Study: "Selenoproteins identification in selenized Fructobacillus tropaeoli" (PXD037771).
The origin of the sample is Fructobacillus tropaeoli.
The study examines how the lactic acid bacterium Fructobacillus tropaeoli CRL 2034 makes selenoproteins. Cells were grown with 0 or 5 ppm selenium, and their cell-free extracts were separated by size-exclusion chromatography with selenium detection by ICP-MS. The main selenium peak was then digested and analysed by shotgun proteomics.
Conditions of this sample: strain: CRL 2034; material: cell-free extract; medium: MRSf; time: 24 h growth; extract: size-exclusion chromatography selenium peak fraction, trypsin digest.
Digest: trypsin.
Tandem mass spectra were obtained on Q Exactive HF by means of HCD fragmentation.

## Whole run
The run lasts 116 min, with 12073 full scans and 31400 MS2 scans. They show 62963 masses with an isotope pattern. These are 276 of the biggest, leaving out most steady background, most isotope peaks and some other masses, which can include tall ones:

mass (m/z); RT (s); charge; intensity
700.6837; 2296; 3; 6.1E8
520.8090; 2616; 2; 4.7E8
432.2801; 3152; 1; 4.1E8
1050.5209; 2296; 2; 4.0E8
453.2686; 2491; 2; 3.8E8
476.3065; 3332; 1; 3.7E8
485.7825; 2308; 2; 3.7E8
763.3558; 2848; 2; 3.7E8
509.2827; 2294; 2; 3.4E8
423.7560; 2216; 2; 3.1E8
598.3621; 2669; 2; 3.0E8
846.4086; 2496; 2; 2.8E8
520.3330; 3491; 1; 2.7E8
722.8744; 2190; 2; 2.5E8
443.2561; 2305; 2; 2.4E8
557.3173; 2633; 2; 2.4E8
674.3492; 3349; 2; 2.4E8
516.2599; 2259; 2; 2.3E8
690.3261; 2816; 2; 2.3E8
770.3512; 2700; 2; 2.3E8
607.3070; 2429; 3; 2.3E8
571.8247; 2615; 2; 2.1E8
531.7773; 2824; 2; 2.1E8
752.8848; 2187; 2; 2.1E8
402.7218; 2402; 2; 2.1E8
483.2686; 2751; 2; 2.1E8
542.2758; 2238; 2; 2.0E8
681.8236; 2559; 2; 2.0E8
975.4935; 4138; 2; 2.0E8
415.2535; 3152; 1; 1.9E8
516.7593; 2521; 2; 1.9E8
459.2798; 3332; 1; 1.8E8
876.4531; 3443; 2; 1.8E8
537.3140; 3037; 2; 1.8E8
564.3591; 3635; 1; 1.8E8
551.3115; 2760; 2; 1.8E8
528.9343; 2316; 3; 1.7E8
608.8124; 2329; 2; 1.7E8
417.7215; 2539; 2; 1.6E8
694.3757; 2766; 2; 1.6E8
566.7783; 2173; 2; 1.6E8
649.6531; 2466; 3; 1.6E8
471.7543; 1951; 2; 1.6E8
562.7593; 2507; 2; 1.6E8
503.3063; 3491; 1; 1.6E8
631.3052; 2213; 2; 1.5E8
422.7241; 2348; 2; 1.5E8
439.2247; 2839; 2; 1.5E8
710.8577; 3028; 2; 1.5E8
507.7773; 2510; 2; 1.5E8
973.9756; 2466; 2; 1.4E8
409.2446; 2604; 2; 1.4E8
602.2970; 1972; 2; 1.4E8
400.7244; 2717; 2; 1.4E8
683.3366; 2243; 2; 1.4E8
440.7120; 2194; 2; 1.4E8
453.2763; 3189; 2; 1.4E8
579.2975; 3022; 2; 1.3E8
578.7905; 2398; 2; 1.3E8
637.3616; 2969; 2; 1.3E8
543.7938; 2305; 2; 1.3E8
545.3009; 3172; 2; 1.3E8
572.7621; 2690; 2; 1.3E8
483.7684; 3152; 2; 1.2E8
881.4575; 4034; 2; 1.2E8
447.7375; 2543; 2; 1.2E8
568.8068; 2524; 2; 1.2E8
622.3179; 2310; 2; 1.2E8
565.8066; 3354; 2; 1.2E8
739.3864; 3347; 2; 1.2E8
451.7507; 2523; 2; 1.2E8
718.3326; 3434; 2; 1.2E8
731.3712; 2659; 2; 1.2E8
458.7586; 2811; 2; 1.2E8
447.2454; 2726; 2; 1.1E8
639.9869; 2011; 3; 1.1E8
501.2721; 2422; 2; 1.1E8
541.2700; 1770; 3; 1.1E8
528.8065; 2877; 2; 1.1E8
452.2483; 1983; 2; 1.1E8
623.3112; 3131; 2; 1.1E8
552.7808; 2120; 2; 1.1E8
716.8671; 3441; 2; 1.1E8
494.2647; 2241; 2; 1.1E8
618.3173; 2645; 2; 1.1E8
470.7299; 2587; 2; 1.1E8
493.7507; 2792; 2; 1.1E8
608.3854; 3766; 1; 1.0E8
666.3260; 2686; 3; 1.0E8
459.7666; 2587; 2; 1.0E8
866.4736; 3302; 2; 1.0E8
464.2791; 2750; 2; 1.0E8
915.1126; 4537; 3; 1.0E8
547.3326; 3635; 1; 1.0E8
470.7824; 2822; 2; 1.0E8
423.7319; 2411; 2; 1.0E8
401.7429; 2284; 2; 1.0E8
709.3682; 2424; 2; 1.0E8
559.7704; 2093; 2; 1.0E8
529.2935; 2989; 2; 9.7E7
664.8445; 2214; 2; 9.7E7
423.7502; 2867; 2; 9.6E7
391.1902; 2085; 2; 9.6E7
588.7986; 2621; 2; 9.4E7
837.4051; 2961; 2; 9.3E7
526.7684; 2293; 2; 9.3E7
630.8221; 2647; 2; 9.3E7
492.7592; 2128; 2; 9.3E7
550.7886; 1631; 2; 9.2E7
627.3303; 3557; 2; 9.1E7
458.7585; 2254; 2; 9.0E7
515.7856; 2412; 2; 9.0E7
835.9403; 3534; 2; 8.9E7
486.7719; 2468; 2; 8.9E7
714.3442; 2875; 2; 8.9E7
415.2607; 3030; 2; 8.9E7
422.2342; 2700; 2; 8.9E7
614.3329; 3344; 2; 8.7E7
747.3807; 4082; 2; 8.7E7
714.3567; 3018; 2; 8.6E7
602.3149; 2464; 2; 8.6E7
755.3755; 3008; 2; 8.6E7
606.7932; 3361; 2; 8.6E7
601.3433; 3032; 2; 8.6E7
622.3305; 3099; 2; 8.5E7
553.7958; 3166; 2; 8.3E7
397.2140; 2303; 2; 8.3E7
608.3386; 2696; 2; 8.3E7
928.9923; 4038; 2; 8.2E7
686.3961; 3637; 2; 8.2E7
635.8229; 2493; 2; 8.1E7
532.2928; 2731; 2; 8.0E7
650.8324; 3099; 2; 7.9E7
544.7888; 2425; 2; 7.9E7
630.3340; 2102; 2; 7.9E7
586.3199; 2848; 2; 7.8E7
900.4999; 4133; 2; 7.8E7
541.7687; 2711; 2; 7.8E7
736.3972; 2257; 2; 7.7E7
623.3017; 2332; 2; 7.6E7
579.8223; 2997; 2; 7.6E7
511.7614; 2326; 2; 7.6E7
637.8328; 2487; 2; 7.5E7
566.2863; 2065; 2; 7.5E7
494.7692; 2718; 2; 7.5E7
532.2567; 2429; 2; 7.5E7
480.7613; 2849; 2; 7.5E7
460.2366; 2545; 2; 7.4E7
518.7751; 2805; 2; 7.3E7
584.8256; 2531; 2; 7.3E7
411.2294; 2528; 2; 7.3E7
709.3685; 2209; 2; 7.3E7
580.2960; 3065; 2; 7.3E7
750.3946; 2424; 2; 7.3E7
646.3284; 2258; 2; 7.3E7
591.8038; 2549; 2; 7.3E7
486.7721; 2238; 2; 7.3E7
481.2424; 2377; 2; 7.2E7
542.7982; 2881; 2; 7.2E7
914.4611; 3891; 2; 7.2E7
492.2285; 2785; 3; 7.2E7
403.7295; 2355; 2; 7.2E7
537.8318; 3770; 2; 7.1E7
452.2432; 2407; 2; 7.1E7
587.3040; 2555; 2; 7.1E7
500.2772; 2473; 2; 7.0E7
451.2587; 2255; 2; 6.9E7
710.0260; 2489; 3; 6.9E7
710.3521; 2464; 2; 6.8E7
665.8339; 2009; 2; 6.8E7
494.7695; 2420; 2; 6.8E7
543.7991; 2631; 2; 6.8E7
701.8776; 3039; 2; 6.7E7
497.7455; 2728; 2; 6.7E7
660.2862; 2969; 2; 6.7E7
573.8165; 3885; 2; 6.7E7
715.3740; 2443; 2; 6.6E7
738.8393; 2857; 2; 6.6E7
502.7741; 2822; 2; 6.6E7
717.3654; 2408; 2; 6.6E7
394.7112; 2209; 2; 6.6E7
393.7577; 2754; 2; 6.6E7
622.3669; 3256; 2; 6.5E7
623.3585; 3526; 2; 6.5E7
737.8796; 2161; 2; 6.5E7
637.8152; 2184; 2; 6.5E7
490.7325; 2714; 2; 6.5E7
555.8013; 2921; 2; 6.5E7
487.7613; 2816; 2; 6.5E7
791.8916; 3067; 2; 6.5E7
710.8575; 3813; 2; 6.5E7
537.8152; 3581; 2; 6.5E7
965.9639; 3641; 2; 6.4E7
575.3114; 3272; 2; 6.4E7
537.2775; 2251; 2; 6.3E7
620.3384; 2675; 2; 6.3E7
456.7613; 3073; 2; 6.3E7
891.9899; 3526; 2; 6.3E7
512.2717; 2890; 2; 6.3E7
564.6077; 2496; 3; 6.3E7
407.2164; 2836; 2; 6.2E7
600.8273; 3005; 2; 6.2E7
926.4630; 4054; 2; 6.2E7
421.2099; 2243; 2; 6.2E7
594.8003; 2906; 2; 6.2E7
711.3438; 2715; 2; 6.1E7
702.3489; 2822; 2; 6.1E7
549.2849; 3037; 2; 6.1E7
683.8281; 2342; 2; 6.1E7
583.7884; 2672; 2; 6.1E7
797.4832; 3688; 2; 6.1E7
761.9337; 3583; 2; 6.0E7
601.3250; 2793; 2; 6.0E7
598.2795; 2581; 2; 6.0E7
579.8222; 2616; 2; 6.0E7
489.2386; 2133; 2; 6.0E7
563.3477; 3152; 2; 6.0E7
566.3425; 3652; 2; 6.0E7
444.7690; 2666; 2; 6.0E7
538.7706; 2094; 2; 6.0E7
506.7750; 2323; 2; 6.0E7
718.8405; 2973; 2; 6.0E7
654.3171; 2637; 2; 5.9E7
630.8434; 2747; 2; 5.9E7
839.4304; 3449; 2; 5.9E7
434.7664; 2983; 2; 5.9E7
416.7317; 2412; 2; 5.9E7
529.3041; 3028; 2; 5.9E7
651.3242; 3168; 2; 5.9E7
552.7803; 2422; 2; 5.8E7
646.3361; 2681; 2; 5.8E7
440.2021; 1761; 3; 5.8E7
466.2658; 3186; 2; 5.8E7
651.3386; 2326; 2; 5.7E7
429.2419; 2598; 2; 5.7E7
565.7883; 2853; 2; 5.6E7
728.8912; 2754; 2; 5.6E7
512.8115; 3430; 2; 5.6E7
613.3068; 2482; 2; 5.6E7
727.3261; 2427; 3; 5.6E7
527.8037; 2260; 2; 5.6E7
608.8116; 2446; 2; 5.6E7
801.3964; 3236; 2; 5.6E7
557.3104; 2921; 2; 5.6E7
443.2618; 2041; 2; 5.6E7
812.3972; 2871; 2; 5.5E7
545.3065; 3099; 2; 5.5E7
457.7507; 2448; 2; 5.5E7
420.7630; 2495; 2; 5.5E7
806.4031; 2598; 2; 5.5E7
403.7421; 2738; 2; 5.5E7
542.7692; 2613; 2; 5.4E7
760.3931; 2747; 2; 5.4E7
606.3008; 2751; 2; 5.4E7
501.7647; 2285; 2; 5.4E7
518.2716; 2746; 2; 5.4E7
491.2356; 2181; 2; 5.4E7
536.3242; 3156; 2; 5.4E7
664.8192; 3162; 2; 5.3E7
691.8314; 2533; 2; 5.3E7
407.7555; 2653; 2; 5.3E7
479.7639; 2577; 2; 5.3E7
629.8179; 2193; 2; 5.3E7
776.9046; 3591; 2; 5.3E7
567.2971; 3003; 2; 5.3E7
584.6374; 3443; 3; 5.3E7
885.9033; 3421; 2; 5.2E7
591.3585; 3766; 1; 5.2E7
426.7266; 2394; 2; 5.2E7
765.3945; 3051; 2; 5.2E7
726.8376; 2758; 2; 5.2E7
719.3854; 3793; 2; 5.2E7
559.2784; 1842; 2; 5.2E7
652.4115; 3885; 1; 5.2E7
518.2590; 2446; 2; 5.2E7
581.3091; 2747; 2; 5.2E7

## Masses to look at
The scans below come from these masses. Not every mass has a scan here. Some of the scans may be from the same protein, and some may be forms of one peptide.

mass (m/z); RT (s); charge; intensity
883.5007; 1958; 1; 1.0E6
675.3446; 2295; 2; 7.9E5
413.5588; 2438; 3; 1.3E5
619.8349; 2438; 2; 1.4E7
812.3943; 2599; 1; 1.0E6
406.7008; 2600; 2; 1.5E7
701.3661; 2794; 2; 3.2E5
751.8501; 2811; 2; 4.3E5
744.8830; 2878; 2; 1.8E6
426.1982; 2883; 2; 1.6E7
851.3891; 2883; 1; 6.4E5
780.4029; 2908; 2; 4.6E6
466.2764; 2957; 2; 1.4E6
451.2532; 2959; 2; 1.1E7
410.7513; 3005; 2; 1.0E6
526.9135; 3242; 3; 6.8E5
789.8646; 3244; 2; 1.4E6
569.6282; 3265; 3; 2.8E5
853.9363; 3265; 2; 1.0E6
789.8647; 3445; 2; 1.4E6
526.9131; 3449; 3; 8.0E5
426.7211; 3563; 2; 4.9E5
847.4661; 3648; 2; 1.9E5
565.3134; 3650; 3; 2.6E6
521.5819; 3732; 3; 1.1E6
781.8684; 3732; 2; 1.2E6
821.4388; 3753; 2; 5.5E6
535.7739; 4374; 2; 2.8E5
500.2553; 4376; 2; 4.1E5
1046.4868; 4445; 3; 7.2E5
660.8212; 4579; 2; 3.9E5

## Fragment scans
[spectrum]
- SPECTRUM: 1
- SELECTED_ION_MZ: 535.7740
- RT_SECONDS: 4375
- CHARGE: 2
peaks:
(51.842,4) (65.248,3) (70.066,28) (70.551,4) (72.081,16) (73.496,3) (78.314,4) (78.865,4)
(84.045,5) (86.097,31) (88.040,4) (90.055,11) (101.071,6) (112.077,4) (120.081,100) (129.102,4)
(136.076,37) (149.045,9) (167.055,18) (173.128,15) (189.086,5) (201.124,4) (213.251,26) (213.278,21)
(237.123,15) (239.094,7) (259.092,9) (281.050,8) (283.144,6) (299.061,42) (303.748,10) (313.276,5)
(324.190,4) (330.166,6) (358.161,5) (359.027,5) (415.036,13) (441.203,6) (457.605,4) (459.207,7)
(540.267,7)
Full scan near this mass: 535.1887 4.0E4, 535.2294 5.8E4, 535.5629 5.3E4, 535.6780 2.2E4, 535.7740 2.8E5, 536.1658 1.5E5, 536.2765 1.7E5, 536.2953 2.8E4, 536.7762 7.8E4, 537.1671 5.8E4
Peptide: SLEEVIYFA
Certainty: likely, 65%
Ion assignments: immonium V 72.081; immonium E-H2O 84.045; immonium L/I 86.097; y1+ 90.055; immonium F 120.081; immonium Y 136.076; a2+ 173.128; b2+ 201.124; y2+ 237.123; int EE 259.092; b3+ 330.166; int EEV 358.161; b4-H2O+ 441.203; b4+ 459.207; b5-H2O+ 540.267

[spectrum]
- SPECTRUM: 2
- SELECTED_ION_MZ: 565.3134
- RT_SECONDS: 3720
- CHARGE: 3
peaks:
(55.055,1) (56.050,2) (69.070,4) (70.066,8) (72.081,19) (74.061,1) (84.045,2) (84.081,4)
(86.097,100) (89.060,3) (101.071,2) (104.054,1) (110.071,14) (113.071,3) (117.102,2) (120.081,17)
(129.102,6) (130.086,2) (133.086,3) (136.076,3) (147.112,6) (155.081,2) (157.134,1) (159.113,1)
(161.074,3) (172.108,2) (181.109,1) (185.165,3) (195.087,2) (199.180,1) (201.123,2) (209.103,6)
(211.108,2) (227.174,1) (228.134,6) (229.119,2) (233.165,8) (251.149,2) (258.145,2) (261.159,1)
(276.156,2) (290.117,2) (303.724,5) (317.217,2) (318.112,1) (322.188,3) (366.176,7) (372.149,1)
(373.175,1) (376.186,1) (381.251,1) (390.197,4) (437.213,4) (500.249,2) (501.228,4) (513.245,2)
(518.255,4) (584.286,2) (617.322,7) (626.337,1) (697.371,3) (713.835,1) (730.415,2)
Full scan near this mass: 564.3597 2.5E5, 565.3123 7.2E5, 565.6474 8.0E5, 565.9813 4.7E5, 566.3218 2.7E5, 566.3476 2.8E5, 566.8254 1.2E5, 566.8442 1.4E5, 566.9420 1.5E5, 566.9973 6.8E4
Peptide: LFDLHAPGIIVQNEK
Certainty: near certain, 99%
Ion assignments: immonium P 70.066; immonium V 72.081; y1++ 74.061; immonium E-H2O 84.045; immonium K-NH3 84.081; immonium L/I 86.097; immonium Q 101.071; immonium H 110.071; immonium F 120.081; y1-H2O+ 129.102; y1-NH3+ 130.086; y1+ 147.112; int PG 155.081; int HA-CO 181.109; int II-CO 199.180; int DL-CO 201.123; int HA 209.103; int II 227.174; int VQ 228.134; int DL 229.119; a2+ 233.165; int LH 251.149; y2-H2O+ 258.145; b2+ 261.159; y2+ 276.156; int LHA 322.188; int DLH 366.176; int QNE 372.149; y3-NH3+ 373.175; b3+ 376.186; int PGII 381.251; y3+ 390.197; int DLHA 437.213; y4-H2O+ 500.249; y4-NH3+ 501.228; int FDLH 513.245; y4+ 518.255; y5+ 617.322; b5+ 626.337; b6+ 697.371; y6+ 730.415

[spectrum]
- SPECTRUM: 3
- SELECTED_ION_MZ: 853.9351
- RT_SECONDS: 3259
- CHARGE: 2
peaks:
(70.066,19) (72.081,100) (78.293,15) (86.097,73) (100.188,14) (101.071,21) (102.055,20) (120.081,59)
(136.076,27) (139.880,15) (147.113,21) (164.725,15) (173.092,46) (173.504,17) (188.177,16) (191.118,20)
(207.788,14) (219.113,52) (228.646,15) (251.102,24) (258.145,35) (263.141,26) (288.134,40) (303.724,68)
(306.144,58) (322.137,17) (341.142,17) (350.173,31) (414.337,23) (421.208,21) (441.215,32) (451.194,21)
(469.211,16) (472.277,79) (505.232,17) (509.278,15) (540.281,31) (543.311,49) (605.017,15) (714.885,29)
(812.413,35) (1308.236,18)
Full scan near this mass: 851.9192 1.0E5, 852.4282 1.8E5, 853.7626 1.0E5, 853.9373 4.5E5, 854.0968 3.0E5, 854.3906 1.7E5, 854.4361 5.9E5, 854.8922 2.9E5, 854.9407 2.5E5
Peptide: FASYVVVEPGDAPVEK
Certainty: very likely, 90%
Ion assignments: immonium P 70.066; immonium V 72.081; immonium E 102.055; immonium F 120.081; immonium Y 136.076; y1+ 147.113; a2+ 191.118; b2+ 219.113; int SY 251.102; y2-H2O+ 258.145; int YV 263.141; b3-H2O+ 288.134; b3+ 306.144; int ASY 322.137; int SYV 350.173; int ASYV 421.208; a4+ 441.215; b4-H2O+ 451.194; b4+ 469.211; y4+ 472.277; y5+ 543.311; y8+ 812.413

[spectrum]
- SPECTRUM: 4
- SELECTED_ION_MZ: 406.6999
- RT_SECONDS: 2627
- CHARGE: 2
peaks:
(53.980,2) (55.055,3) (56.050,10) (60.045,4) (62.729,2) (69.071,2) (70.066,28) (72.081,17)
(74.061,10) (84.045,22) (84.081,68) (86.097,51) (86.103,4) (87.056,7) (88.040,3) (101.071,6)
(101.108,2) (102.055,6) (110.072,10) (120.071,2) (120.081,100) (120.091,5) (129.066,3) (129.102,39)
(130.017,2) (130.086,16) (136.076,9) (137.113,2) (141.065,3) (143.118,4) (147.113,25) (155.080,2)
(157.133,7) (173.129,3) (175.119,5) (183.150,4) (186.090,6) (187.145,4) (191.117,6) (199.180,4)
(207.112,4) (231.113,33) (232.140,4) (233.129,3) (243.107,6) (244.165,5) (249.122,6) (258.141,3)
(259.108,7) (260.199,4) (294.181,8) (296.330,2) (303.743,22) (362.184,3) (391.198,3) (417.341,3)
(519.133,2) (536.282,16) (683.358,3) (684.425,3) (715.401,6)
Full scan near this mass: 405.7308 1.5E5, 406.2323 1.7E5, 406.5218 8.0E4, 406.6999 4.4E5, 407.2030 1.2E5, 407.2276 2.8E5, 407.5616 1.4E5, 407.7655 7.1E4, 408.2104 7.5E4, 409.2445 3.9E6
Peptide: EFGANFK
Certainty: likely, 80%
Ion assignments: immonium E-H2O 84.045; immonium K-NH3 84.081; immonium N 87.056; immonium K 101.108; a1+ 102.055; immonium F 120.081; y1-H2O+ 129.102; y1-NH3+ 130.086; y1+ 147.113; int GAN 243.107; a2+ 249.122; b2-H2O+ 259.108; y2+ 294.181; y3-NH3+ 391.198; y5+ 536.282; y6+ 683.358

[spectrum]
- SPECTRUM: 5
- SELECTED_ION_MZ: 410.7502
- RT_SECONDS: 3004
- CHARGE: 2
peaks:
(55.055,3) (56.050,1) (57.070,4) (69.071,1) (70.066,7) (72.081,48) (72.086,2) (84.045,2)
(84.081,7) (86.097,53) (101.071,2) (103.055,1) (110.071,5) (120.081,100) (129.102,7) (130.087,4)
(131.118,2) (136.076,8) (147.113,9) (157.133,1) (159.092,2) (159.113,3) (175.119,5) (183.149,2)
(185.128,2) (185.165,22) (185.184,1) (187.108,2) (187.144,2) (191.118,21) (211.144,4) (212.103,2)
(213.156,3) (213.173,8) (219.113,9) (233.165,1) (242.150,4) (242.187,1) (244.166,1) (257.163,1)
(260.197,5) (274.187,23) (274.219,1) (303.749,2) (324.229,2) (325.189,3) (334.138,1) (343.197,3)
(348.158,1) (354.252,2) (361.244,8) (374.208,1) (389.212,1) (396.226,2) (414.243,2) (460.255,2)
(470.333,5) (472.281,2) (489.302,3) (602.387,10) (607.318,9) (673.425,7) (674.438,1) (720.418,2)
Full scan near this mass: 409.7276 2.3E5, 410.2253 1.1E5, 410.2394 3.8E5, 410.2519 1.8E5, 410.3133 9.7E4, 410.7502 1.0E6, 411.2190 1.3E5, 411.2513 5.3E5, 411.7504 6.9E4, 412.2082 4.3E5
Peptide: FALQTLK
Certainty: near certain, 99%
Ion assignments: immonium Q-NH3 84.045; immonium K-NH3 84.081; immonium L/I 86.097; immonium Q 101.071; immonium F 120.081; y1-H2O+ 129.102; y1-NH3+ 130.087; y1+ 147.113; int AL-CO 157.133; int AL 185.128; a2+ 191.118; b2+ 219.113; int LQ 242.150; y2-H2O+ 242.187; y2+ 260.197; int LQT-H2O 325.189; int LQT 343.197; y3+ 361.244; b4+ 460.255; y4-NH3+ 472.281; y4+ 489.302; y5+ 602.387; y6+ 673.425

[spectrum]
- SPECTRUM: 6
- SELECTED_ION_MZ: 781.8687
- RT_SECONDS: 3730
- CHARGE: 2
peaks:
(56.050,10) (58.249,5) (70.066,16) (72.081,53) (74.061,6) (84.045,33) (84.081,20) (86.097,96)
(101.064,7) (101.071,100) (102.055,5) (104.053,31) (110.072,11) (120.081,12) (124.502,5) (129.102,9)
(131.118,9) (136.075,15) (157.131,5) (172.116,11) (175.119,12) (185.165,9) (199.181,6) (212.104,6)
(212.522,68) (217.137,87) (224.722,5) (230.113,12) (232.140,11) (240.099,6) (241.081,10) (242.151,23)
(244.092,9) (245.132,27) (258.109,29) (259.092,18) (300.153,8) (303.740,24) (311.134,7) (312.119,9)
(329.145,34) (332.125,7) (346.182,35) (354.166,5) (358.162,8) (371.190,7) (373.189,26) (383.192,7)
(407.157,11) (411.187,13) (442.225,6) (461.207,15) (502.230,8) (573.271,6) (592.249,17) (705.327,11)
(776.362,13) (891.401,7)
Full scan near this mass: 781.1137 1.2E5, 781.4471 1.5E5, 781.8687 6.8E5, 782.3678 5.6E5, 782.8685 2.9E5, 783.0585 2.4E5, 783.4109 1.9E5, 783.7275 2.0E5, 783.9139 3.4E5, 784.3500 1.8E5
Peptide: MLQEAVDALMDNGR
Certainty: near certain, 99%
Ion assignments: immonium V 72.081; immonium E-H2O 84.045; immonium L/I 86.097; immonium Q 101.071; immonium E 102.055; immonium M 104.053; y1+ 175.119; a2+ 217.137; int QE-CO 230.113; y2+ 232.140; int QE-H2O 240.099; int LQ 242.151; b2+ 245.132; int QE 258.109; int EAV 300.153; int QEA-H2O 311.134; int QEA 329.145; y3+ 346.182; int LQE 371.190; b3+ 373.189; y4+ 461.207; b4+ 502.230; b5+ 573.271; y5+ 592.249; y6+ 705.327; y7+ 776.362; y8+ 891.401

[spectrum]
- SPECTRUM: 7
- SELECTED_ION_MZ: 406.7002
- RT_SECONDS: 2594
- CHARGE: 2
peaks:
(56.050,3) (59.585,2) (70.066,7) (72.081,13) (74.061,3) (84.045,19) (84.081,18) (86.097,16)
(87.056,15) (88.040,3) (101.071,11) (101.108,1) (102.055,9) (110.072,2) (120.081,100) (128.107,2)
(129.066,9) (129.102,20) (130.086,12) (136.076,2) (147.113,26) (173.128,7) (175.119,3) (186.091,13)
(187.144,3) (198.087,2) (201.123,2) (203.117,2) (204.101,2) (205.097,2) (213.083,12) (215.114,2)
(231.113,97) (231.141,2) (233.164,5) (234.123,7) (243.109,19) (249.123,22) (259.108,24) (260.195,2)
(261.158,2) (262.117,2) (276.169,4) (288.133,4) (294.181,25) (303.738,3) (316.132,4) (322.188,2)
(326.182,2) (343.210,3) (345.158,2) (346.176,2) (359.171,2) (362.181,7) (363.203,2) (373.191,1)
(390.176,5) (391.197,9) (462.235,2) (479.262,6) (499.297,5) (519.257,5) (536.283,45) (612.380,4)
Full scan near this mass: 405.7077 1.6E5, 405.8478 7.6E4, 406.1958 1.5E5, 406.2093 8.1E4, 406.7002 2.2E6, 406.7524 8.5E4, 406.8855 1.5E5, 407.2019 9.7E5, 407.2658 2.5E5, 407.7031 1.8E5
Peptide: EFGANFK
Certainty: very likely, 85%
Ion assignments: immonium E-H2O 84.045; immonium K-NH3 84.081; immonium N 87.056; int GA-CO 101.071; immonium K 101.108; a1+ 102.055; immonium F 120.081; int GA 129.066; y1-H2O+ 129.102; y1-NH3+ 130.086; y1+ 147.113; int FG 205.097; int NF-CO 234.123; int GAN 243.109; a2+ 249.123; b2-H2O+ 259.108; int NF 262.117; y2-H2O+ 276.169; y2+ 294.181; b3-H2O+ 316.132; int FGAN 390.176; y3-NH3+ 391.197; y4-NH3+ 462.235; y4+ 479.262; y5-NH3+ 519.257; y5+ 536.283

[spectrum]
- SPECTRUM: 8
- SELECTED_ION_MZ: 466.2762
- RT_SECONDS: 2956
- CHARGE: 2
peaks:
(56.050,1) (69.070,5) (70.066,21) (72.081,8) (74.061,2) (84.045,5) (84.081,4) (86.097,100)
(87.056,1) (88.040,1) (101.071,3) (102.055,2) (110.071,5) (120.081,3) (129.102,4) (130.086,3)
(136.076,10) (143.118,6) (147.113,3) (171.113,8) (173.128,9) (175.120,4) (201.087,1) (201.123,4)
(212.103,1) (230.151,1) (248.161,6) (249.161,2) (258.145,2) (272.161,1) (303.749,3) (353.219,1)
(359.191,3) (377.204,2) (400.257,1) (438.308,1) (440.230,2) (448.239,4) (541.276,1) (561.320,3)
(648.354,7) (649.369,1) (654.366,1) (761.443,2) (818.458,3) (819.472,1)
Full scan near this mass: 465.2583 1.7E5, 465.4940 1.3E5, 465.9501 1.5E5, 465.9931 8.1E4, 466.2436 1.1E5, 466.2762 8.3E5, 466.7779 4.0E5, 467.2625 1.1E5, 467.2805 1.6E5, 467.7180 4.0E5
Peptide: IGLSLAETK
Certainty: near certain, 99%
Ion assignments: immonium T 74.061; immonium E-H2O 84.045; immonium K-NH3 84.081; immonium L/I 86.097; immonium E 102.055; y1-H2O+ 129.102; y1-NH3+ 130.086; a2+ 143.118; y1+ 147.113; b2+ 171.113; int LS-CO 173.128; int AE 201.087; int LS 201.123; y2-H2O+ 230.151; y2+ 248.161; int GLS 258.145; y5-H2O++ 272.161; b4-H2O+ 353.219; y3-H2O+ 359.191; y3+ 377.204; y4+ 448.239; y5+ 561.320; y6+ 648.354; y7+ 761.443; y8+ 818.458

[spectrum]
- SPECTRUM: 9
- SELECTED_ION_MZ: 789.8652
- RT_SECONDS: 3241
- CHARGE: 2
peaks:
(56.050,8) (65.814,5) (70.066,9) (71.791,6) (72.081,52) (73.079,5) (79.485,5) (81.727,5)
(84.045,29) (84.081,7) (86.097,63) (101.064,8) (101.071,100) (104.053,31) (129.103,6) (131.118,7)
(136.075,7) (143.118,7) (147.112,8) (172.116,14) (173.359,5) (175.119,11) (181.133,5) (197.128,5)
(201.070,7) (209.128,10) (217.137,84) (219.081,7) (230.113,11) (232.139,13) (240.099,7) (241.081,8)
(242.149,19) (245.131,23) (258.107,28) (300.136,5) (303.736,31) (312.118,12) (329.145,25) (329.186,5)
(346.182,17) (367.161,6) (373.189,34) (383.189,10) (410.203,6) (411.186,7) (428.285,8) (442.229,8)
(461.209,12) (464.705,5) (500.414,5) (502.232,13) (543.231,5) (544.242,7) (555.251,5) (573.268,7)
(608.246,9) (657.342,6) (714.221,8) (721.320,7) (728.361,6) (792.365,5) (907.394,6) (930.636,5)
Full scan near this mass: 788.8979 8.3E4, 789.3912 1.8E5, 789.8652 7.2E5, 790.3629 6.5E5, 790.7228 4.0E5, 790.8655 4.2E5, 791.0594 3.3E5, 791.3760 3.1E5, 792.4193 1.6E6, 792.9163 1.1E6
Compared with scan 6, the neutral mass is about 15.99 Da heavier. Recurring here: that scan's b2+, b3+, b4+, b5+, y1+, y2+, y3+ and y4+. Moved by the same mass: scan 6's y5+ to 608.246, y7+ to 792.365, y8+ to 907.394.
Peptide: MLQEAVDALM(+15.99)DNGR
Certainty: near certain, 99%
Ion assignments: immonium V 72.081; immonium E-H2O 84.045; immonium L/I 86.097; immonium Q 101.071; immonium M 104.053; y1+ 175.119; a2+ 217.137; int QE-CO 230.113; y2+ 232.139; int QE-H2O 240.099; int LQ 242.149; b2+ 245.131; int QE 258.107; int QEA 329.145; y3+ 346.182; b3+ 373.189; int LQEA 442.229; y4+ 461.209; b4+ 502.232; y5-CH4SO+ 544.242; b5+ 573.268; y5+ 608.246; y7+ 792.365; y8+ 907.394

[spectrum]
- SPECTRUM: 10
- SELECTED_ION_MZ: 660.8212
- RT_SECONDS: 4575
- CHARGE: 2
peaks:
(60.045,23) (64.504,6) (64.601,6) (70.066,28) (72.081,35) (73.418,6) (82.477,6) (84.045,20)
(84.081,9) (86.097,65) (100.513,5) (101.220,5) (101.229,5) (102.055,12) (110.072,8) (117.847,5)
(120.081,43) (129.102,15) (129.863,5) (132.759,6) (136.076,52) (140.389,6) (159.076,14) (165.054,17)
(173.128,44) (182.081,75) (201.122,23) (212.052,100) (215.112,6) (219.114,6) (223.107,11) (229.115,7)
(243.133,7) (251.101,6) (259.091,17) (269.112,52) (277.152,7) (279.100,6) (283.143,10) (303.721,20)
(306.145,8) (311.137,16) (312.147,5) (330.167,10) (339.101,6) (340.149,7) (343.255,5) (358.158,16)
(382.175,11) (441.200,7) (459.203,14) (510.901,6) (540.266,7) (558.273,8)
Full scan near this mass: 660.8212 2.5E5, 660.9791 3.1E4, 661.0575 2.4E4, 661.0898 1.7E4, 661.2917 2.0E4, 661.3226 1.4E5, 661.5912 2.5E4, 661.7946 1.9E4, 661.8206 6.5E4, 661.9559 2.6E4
Peptide: SLEEVIYFASY
Certainty: near certain, 99%
Ion assignments: a1+ 60.045; immonium V 72.081; immonium E-H2O 84.045; immonium L/I 86.097; immonium E 102.055; immonium F 120.081; immonium Y 136.076; int AS 159.076; a2+ 173.128; y1+ 182.081; b2+ 201.122; int FA 219.114; int LE 243.133; y2-H2O+ 251.101; int EE 259.091; y2+ 269.112; int IY 277.152; int YF-CO 283.143; int FAS 306.145; int YF 311.137; b3+ 330.167; y3+ 340.149; int EEV 358.158; int YFA 382.175; b4-H2O+ 441.200; b4+ 459.203; b5-H2O+ 540.266; b5+ 558.273

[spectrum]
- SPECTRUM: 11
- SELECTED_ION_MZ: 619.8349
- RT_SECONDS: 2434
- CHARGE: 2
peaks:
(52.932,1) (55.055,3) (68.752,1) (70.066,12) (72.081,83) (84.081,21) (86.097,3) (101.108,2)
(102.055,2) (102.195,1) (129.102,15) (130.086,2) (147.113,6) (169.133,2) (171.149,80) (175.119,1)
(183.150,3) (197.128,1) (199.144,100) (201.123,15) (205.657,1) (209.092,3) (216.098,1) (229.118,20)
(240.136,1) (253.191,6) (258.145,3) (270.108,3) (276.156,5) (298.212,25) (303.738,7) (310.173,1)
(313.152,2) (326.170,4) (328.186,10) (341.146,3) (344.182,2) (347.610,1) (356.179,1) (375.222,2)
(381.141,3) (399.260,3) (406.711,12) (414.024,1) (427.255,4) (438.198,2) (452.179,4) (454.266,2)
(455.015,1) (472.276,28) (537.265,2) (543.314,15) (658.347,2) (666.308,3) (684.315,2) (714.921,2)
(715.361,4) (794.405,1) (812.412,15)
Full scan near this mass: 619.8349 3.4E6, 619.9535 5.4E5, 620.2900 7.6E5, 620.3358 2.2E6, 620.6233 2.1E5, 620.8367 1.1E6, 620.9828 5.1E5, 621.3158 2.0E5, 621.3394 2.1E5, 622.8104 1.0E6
Relative to scan 3, this peptide measures about 468.20 Da lighter. Recurring here: that scan's y1+, y4+, y5+ and y8+.
Peptide: VVVEPGDAPVEK
Certainty: near certain, 99%
Ion assignments: immonium P 70.066; immonium V 72.081; immonium K-NH3 84.081; immonium K 101.108; immonium E 102.055; y1-H2O+ 129.102; y1-NH3+ 130.086; y1+ 147.113; int PV-CO 169.133; a2+ 171.149; int PV 197.128; b2+ 199.144; int VE-CO 201.123; int VE 229.118; y2-H2O+ 258.145; int PGD 270.108; y2+ 276.156; b3+ 298.212; int VVE-H2O 310.173; int VEP 326.170; int VVE 328.186; int PGDA 341.146; y3+ 375.222; a4+ 399.260; y8++ 406.711; b4+ 427.255; int PGDAP 438.198; y4-H2O+ 454.266; y4+ 472.276; int PGDAPV 537.265; y5+ 543.314; y7+ 715.361; y8-H2O+ 794.405; y8+ 812.412

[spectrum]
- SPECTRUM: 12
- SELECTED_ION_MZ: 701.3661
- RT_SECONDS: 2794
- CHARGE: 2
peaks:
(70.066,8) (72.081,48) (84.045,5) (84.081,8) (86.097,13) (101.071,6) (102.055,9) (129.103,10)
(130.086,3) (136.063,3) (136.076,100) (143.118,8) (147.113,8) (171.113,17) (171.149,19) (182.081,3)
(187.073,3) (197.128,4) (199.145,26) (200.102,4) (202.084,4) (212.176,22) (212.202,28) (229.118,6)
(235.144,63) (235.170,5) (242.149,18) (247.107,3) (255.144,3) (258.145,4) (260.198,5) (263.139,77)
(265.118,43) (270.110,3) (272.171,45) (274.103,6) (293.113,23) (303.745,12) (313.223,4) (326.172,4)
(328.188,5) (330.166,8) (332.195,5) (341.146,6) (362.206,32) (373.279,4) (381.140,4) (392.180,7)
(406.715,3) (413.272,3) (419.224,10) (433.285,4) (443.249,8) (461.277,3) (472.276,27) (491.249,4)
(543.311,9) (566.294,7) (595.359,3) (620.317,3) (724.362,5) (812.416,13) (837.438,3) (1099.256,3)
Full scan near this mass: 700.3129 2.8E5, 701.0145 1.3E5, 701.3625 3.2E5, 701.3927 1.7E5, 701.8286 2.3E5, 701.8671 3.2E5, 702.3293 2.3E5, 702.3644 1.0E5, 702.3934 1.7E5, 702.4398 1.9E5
Compared with scan 11, this peptide measures about 163.06 Da heavier. The peaks in common include scan 11's y1+, y4+, y5+, y8+ and y8++. Moved by the same mass: scan 11's b2+ to 362.206 (b3+ here), b3+ to 461.277 (b4+ here).
Peptide: YVVVEPGDAPVEK
Certainty: near certain, 99%
Ion assignments: immonium P 70.066; immonium V 72.081; immonium E-H2O 84.045; immonium K-NH3 84.081; immonium E 102.055; y1-H2O+ 129.103; y1-NH3+ 130.086; immonium Y 136.076; y1+ 147.113; int VV-CO 171.149; int DA 187.073; int PV 197.128; int VV 199.145; int VE 229.118; a2+ 235.144; y2-H2O+ 258.145; b2+ 263.139; int PGD 270.110; int VEP 326.172; int VVE 328.188; int PGDA 341.146; b3+ 362.206; y8++ 406.715; b4+ 461.277; y4+ 472.276; y5+ 543.311; y8+ 812.416

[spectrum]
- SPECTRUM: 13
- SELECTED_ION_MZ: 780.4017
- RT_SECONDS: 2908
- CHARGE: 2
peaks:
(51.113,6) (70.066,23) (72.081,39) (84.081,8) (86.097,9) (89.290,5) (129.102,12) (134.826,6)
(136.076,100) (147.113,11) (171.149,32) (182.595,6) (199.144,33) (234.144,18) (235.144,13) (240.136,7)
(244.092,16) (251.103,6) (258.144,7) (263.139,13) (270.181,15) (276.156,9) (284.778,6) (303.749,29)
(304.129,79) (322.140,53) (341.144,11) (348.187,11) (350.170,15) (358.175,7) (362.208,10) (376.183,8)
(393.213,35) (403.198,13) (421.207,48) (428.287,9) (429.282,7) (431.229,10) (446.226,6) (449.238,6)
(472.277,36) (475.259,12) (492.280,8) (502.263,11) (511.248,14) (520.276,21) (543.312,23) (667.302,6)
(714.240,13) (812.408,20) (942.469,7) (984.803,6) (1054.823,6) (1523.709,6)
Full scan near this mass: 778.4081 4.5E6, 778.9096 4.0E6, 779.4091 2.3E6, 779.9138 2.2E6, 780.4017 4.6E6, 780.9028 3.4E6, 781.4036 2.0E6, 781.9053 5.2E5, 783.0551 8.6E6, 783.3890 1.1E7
Against scan 3, this peptide measures about 147.07 Da lighter. Recurring here: that scan's y1+, y4+, y5+ and y8+. Shifted by that mass: that scan's b4+ to 322.140 (b3+ here).
Peptide: ASYVVVEPGDAPVEK
Certainty: near certain, 99%
Ion assignments: immonium P 70.066; immonium V 72.081; immonium K-NH3 84.081; y1-H2O+ 129.102; immonium Y 136.076; y1+ 147.113; int VV-CO 171.149; int VV 199.144; int YV-CO 235.144; int GDA 244.092; int SY 251.103; y2-H2O+ 258.144; int YV 263.139; y2+ 276.156; b3-H2O+ 304.129; b3+ 322.140; int PGDA 341.144; int SYV 350.170; int YVV 362.208; a4+ 393.213; b4-H2O+ 403.198; b4+ 421.207; int SYVV 449.238; y4+ 472.277; a5+ 492.280; b5-H2O+ 502.263; b5+ 520.276; y5+ 543.312; y8+ 812.408

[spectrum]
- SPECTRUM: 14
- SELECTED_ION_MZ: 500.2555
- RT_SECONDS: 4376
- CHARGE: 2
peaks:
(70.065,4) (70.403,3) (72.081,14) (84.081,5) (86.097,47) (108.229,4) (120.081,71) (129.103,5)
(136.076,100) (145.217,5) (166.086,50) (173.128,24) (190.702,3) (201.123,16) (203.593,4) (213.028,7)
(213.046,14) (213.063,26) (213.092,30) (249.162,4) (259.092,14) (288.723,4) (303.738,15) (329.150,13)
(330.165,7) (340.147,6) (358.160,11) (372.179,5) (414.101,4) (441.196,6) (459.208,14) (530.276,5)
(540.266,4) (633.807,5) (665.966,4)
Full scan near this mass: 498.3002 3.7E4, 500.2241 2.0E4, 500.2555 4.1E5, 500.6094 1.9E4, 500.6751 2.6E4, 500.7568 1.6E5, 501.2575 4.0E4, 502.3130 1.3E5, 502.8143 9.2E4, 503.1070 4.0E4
Relative to scan 10, this peptide measures about 321.13 Da lighter. Recurring here: scan 10's b2+, b3+ and b4+.
Peptide: SLEEVIYF
Certainty: near certain, 98%
Ion assignments: immonium V 72.081; immonium L/I 86.097; immonium F 120.081; immonium Y 136.076; y1+ 166.086; a2+ 173.128; b2+ 201.123; int EE 259.092; y2+ 329.150; b3+ 330.165; int EEV-H2O 340.147; int EEV 358.160; int LEE 372.179; b4-H2O+ 441.196; b4+ 459.208; b5-H2O+ 540.266

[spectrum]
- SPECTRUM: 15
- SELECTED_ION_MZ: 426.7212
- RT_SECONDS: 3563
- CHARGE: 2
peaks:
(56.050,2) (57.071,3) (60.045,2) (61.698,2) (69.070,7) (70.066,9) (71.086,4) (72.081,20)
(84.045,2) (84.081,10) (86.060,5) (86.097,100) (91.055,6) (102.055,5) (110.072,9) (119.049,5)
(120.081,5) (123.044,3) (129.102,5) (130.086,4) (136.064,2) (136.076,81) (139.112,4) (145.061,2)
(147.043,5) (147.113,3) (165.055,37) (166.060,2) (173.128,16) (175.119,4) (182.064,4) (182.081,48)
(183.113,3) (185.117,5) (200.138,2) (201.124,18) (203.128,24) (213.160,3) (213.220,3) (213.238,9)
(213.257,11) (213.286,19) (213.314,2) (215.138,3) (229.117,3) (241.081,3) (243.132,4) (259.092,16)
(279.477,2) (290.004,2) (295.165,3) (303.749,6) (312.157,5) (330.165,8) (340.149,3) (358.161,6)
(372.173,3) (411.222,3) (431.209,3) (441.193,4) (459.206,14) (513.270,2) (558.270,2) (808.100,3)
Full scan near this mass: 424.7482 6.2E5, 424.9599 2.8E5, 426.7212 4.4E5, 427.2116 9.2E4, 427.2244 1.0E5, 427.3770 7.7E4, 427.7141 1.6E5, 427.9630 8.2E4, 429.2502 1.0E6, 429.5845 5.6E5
Compared with scan 14, this peptide measures about 147.07 Da lighter. The peaks in common include that scan's b2+, b3+ and b4+. Shifted by that mass: scan 14's y2+ to 182.081 (y1+ here).
Peptide: SLEEVIY
Certainty: very likely, 95%
Ion assignments: a1+ 60.045; immonium V 72.081; immonium E-H2O 84.045; immonium L/I 86.097; immonium E 102.055; immonium Y 136.076; a2+ 173.128; y1+ 182.081; b2-H2O+ 183.113; b2+ 201.124; int VI 213.160; int LE-CO 215.138; int EV 229.117; int EE-H2O 241.081; int LE 243.132; int EE 259.092; y2+ 295.165; b3-H2O+ 312.157; b3+ 330.165; int EEV-H2O 340.149; int EEV 358.161; int LEE 372.173; b4-H2O+ 441.193; b4+ 459.206; b5+ 558.270

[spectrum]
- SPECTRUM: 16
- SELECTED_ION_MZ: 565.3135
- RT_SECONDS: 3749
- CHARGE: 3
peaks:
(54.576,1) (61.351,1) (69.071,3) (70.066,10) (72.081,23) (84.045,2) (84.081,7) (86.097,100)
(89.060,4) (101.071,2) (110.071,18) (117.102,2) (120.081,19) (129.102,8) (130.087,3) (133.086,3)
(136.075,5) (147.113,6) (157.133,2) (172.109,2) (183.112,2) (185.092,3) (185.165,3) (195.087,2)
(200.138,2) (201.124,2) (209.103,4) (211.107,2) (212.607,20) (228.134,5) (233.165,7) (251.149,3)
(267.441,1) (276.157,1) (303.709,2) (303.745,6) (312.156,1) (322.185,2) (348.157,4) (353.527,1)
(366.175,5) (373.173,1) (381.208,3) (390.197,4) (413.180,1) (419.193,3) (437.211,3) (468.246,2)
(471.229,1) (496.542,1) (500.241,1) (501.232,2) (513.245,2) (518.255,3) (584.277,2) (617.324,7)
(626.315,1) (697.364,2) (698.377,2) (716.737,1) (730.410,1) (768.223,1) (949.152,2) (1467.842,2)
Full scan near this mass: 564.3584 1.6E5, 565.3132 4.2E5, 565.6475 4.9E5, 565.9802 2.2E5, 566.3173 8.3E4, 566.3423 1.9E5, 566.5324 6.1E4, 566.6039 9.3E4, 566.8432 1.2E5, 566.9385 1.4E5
The same precursor as scan 2 and at about the same time. Recurring here: scan 2's b6+, y1+, y2+, y3+, y4+, y5+ and y6+.
Peptide: LFDLHAPGIIVQNEK
Certainty: near certain, 99%
Ion assignments: immonium P 70.066; immonium V 72.081; immonium E-H2O 84.045; immonium K-NH3 84.081; immonium L/I 86.097; immonium Q 101.071; immonium H 110.071; immonium F 120.081; y1-H2O+ 129.102; y1-NH3+ 130.087; y1+ 147.113; int VQ-CO 200.138; int HA 209.103; int VQ 228.134; a2+ 233.165; int LH 251.149; y2+ 276.157; int LHA 322.185; int DLH 366.175; y3-NH3+ 373.173; y3+ 390.197; int DLHA 437.211; y4-H2O+ 500.241; y4-NH3+ 501.232; int FDLH 513.245; y4+ 518.255; y5+ 617.324; b6+ 697.364; y6+ 730.410

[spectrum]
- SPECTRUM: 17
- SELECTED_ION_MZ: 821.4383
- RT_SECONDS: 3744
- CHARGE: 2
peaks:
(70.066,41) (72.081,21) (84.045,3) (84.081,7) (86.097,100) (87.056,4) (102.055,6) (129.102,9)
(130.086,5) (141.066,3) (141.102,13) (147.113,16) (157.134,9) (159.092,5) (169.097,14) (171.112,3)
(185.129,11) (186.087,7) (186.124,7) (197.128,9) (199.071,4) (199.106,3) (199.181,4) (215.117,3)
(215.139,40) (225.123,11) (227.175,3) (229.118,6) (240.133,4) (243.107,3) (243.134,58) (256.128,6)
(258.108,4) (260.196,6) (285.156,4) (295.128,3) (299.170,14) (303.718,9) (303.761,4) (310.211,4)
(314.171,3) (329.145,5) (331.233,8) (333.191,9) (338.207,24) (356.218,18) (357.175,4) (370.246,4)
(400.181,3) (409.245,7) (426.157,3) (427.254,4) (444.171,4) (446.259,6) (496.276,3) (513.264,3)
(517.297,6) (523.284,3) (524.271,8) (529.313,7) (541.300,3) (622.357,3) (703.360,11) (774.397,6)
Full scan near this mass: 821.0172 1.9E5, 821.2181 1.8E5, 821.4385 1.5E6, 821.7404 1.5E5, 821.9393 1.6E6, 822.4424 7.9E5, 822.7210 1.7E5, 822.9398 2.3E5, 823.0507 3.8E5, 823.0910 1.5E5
Peptide: ELLANVDLAGEADALK
Certainty: near certain, 99%
Ion assignments: immonium V 72.081; immonium E-H2O 84.045; immonium K-NH3 84.081; immonium L/I 86.097; immonium N 87.056; a1+ 102.055; y1-H2O+ 129.102; y1-NH3+ 130.086; y1+ 147.113; int LA-CO 157.134; int LA 185.129; int AN 186.087; int LL-CO 199.181; a2+ 215.139; b2-H2O+ 225.123; int LL 227.175; int DL 229.118; b2+ 243.134; int AGE 258.108; y2+ 260.196; int ANV 285.156; int LAN 299.170; int NVD 329.145; y3+ 331.233; b3-H2O+ 338.207; b3+ 356.218; int DLAG 357.175; int ANVD 400.181; b4-H2O+ 409.245; b4+ 427.254; y4+ 446.259; y5+ 517.297; b5-H2O+ 523.284; b5-NH3+ 524.271; b5+ 541.300; b6-H2O+ 622.357; y7+ 703.360; y8+ 774.397

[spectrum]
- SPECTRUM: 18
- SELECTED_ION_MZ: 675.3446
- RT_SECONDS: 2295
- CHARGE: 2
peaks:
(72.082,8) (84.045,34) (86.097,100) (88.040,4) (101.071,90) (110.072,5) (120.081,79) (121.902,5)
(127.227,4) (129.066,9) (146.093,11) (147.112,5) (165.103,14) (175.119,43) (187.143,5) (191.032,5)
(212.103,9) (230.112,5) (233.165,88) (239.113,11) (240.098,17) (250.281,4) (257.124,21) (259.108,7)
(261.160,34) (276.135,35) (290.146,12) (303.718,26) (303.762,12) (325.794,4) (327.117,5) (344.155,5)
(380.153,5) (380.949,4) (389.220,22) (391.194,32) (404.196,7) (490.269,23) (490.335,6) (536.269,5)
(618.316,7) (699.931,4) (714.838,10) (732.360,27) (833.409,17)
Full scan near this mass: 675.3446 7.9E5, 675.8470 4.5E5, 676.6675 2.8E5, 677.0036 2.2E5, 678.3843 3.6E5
Peptide: IFQQTGGQVTDR
Certainty: near certain, 99%
Ion assignments: immonium V 72.082; immonium Q-NH3 84.045; immonium L/I 86.097; immonium D 88.040; immonium Q 101.071; immonium F 120.081; y1+ 175.119; int QT-H2O 212.103; int QT 230.112; a2+ 233.165; int QQ 257.124; b2+ 261.160; int FQ 276.135; y2+ 290.146; int QTGG 344.155; b3+ 389.220; y3+ 391.194; int FQQ 404.196; y4+ 490.269; y10-H2O++ 536.269; b5+ 618.316; b7+ 732.360; y8+ 833.409

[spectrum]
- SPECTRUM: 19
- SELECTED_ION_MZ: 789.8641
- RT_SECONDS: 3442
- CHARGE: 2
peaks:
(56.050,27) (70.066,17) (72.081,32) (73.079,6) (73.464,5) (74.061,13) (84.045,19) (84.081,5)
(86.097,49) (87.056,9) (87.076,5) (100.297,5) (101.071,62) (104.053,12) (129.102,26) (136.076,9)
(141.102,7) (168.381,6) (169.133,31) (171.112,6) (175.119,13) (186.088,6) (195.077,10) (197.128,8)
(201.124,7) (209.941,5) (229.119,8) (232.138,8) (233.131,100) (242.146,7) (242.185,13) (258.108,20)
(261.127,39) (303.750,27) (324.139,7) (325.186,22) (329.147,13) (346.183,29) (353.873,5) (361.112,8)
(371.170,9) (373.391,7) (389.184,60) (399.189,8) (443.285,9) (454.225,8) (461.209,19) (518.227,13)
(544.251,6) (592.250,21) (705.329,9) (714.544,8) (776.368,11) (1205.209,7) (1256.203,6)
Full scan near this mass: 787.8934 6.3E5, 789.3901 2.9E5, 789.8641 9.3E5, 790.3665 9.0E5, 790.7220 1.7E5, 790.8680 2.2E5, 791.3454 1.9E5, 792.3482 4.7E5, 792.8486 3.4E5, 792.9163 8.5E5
Same precursor as scan 9, but 3 min later. A modification may sit on another residue here, which would move the fragments between the two sites. Recurring here: that scan's y1+, y2+, y3+ and y4+.
Peptide: M(+15.99)LQEAVDALMDNGR
Certainty: near certain, 99%
Ion assignments: immonium V 72.081; immonium E-H2O 84.045; immonium L/I 86.097; immonium N 87.056; immonium Q 101.071; immonium M 104.053; int AV 171.112; y1+ 175.119; b2-CH4SO+ 197.128; y2+ 232.138; a2+ 233.131; int QE 258.108; b2+ 261.127; b3-CH4SO+ 325.186; int QEA 329.147; y3+ 346.183; b3-H2O+ 371.170; b3+ 389.184; b4-CH4SO+ 454.225; y4+ 461.209; b4+ 518.227; y5+ 592.250; y6+ 705.329; y7+ 776.368

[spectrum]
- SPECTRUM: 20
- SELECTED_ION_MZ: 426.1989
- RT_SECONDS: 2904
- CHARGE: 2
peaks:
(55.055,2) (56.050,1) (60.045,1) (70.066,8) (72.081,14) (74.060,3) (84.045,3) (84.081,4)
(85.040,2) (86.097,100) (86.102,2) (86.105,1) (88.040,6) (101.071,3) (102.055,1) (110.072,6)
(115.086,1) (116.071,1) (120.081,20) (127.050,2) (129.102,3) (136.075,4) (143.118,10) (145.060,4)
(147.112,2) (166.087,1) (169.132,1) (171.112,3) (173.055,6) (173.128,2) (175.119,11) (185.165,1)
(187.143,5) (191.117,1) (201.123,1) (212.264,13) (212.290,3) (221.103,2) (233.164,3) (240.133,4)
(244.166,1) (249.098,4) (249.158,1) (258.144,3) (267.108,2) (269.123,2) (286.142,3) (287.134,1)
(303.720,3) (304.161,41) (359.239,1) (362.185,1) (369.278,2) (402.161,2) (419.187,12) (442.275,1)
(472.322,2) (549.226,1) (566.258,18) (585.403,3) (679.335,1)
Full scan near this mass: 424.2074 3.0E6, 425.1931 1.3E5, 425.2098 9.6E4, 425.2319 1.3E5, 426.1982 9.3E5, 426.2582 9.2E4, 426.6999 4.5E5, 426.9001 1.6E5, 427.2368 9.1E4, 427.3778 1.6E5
Peptide: DGLFDER
Certainty: near certain, 99%
Ion assignments: immonium E-H2O 84.045; immonium L/I 86.097; a1+ 88.040; immonium E 102.055; immonium F 120.081; int GL-CO 143.118; a2+ 145.060; int GL 171.112; b2+ 173.055; y1+ 175.119; a3+ 258.144; b3+ 286.142; y2-NH3+ 287.134; y2+ 304.161; y3-NH3+ 402.161; y3+ 419.187; y4-NH3+ 549.226; y4+ 566.258; y5+ 679.335

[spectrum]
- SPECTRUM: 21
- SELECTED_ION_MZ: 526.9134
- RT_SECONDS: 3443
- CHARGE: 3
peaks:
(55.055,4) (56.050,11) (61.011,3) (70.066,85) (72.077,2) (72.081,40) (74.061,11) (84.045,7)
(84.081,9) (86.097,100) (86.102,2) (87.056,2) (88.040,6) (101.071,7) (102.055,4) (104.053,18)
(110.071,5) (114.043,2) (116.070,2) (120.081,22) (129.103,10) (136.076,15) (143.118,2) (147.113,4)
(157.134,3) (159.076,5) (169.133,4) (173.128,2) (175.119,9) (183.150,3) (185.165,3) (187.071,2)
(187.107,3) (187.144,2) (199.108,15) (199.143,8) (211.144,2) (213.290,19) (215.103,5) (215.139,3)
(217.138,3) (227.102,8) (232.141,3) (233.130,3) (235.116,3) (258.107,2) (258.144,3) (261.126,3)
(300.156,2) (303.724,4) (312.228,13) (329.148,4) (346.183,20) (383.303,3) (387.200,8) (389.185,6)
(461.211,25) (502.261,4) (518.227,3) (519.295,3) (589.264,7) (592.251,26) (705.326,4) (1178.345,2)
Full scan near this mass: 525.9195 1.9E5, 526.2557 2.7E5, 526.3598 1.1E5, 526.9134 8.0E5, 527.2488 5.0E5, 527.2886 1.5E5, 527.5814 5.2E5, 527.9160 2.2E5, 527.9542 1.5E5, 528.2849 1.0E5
The same neutral mass as scan 9, in a different charge state, but 3 min later. A modification may sit on another residue here, which would move the fragments between the two sites. The peaks in common include that scan's y1+, y2+, y3+ and y4+.
Peptide: M(+15.99)LQEAVDALMDNGR
Certainty: near certain, 99%
Ion assignments: immonium V 72.081; immonium E-H2O 84.045; immonium L/I 86.097; immonium N 87.056; immonium D 88.040; immonium Q 101.071; immonium E 102.055; immonium M 104.053; int DA-CO 159.076; y1+ 175.119; int DA 187.071; int VD-CO 187.107; int VD 215.103; y2+ 232.141; a2+ 233.130; int QE 258.107; b2+ 261.126; int EAV 300.156; int QEA 329.148; y3+ 346.183; b3+ 389.185; y4+ 461.211; b4+ 518.227; b5+ 589.264; y5+ 592.251

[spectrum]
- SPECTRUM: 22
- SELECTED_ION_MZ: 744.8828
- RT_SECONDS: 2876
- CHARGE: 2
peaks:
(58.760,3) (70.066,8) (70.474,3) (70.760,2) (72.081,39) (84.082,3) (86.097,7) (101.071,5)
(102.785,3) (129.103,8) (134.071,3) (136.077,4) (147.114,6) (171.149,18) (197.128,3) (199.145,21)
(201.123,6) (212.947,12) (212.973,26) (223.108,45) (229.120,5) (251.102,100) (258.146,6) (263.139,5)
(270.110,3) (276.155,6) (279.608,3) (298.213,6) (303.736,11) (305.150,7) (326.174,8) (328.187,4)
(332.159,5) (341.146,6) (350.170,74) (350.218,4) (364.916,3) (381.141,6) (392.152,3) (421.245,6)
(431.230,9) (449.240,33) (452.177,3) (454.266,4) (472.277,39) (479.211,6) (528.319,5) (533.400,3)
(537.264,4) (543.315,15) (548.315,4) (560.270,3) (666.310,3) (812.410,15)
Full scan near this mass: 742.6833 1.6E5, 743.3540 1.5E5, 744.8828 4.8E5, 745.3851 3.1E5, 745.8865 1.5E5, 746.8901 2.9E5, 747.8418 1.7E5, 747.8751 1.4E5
Relative to scan 13, this peptide measures about 71.04 Da lighter. Recurring here: scan 13's y1+, y2+, y4+, y5+ and y8+. Shifted by that mass: that scan's b3+ to 251.102 (b2+ here), b4+ to 350.170 (b3+ here), b5+ to 449.240 (b4+ here).
Peptide: SYVVVEPGDAPVEK
Certainty: near certain, 99%
Ion assignments: immonium P 70.066; immonium V 72.081; immonium K-NH3 84.082; y1-H2O+ 129.103; immonium Y 136.077; y1+ 147.114; int VV-CO 171.149; int PV 197.128; int VV 199.145; int VE-CO 201.123; a2+ 223.108; int VE 229.120; b2+ 251.102; y2-H2O+ 258.146; int YV 263.139; int PGD 270.110; y2+ 276.155; int VVV 298.213; int VEP 326.174; int VVE 328.187; b3-H2O+ 332.159; int PGDA 341.146; b3+ 350.170; a4+ 421.245; b4-H2O+ 431.230; b4+ 449.240; y4-H2O+ 454.266; y4+ 472.277; int PGDAPV 537.264; y5+ 543.315; b5+ 548.315; y8+ 812.410

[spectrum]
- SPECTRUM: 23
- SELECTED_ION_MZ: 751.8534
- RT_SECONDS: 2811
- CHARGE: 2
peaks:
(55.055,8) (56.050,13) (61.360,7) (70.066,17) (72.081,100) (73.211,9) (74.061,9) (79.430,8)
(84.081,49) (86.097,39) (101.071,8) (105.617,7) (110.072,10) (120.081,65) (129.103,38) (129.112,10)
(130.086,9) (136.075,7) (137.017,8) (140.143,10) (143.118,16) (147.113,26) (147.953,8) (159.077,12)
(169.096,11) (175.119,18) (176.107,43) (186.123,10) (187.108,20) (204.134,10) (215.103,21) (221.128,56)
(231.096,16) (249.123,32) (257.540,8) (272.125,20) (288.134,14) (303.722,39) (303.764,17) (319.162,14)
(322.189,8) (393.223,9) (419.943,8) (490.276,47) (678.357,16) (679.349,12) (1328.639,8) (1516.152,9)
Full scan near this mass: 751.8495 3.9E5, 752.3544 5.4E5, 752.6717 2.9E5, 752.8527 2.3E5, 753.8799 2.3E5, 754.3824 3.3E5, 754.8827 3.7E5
Peptide: FTGTGDVM(+15.99)STPAFR
Certainty: very likely, 90%
Ion assignments: immonium P 70.066; immonium V 72.081; immonium T 74.061; immonium F 120.081; immonium R 129.112; y1+ 175.119; a2+ 221.128; b2+ 249.123; int GDV 272.125; b3-H2O+ 288.134; y2+ 322.189; y3+ 393.223; y4+ 490.276; y6+ 678.357

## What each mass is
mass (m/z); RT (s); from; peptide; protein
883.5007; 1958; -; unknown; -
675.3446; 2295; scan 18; IFQQTGGQVTDR; Permease component (SalY) (A0ABM9MY30)
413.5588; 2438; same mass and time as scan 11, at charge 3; VVVEPGDAPVEK; rpoC
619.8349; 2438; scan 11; VVVEPGDAPVEK; rpoC
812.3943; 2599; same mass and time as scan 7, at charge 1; EFGANFK; rpoC
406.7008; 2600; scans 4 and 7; EFGANFK; rpoC
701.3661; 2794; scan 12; YVVVEPGDAPVEK; rpoC
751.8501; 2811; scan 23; FTGTGDVM(+15.99)STPAFR; Permease component (SalY) (A0ABM9MY30)
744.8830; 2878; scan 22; SYVVVEPGDAPVEK; rpoC
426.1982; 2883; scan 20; DGLFDER; rpoC
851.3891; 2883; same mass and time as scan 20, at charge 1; DGLFDER; rpoC
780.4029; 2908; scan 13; ASYVVVEPGDAPVEK; rpoC
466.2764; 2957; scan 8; IGLSLAETK; Permease component (SalY) (A0ABM9MY30)
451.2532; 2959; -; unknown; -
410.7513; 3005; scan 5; FALQTLK; Permease component (SalY) (A0ABM9MY30)
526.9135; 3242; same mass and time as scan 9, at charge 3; MLQEAVDALM(+15.99)DNGR; rpoC
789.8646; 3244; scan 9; MLQEAVDALM(+15.99)DNGR; rpoC
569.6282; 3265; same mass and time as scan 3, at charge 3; FASYVVVEPGDAPVEK; rpoC
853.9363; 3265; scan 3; FASYVVVEPGDAPVEK; rpoC
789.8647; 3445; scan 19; M(+15.99)LQEAVDALMDNGR; rpoC
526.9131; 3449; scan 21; M(+15.99)LQEAVDALMDNGR; rpoC
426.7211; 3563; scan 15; SLEEVIY; rpoC
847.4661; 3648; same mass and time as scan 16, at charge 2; LFDLHAPGIIVQNEK; rpoC
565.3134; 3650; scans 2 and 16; LFDLHAPGIIVQNEK; rpoC
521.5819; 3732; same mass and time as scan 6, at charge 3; MLQEAVDALMDNGR; rpoC
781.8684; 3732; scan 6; MLQEAVDALMDNGR; rpoC
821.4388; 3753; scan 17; ELLANVDLAGEADALK; rpoC
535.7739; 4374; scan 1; SLEEVIYFA (uncertain); rpoC, if the peptide is right
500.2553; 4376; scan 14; SLEEVIYF; rpoC
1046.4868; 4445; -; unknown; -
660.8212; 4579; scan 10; SLEEVIYFASY; rpoC

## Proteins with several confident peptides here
- Scans 2, 3, 6, 7, 9, 10, 11, 12, 13, 14, 15, 16, 17, 19, 20, 21 and 22: 13 peptides of DNA-directed RNA polymerase subunit beta' (rpoC, A0A3F3H2A3). These scans cover residues 45-51, 125-147, 162-168, 178-193, 272-286 and 288-301 of its 1217 residues. Scans 1 and 4 may belong here too.
- Scans 5, 8, 18 and 23: 4 peptides of Permease component (SalY) (R53137_KAKDMLNK_01160, A0ABM9MY30). These scans cover residues 6-12, 370-383, 511-522 and 576-584 of its 660 residues.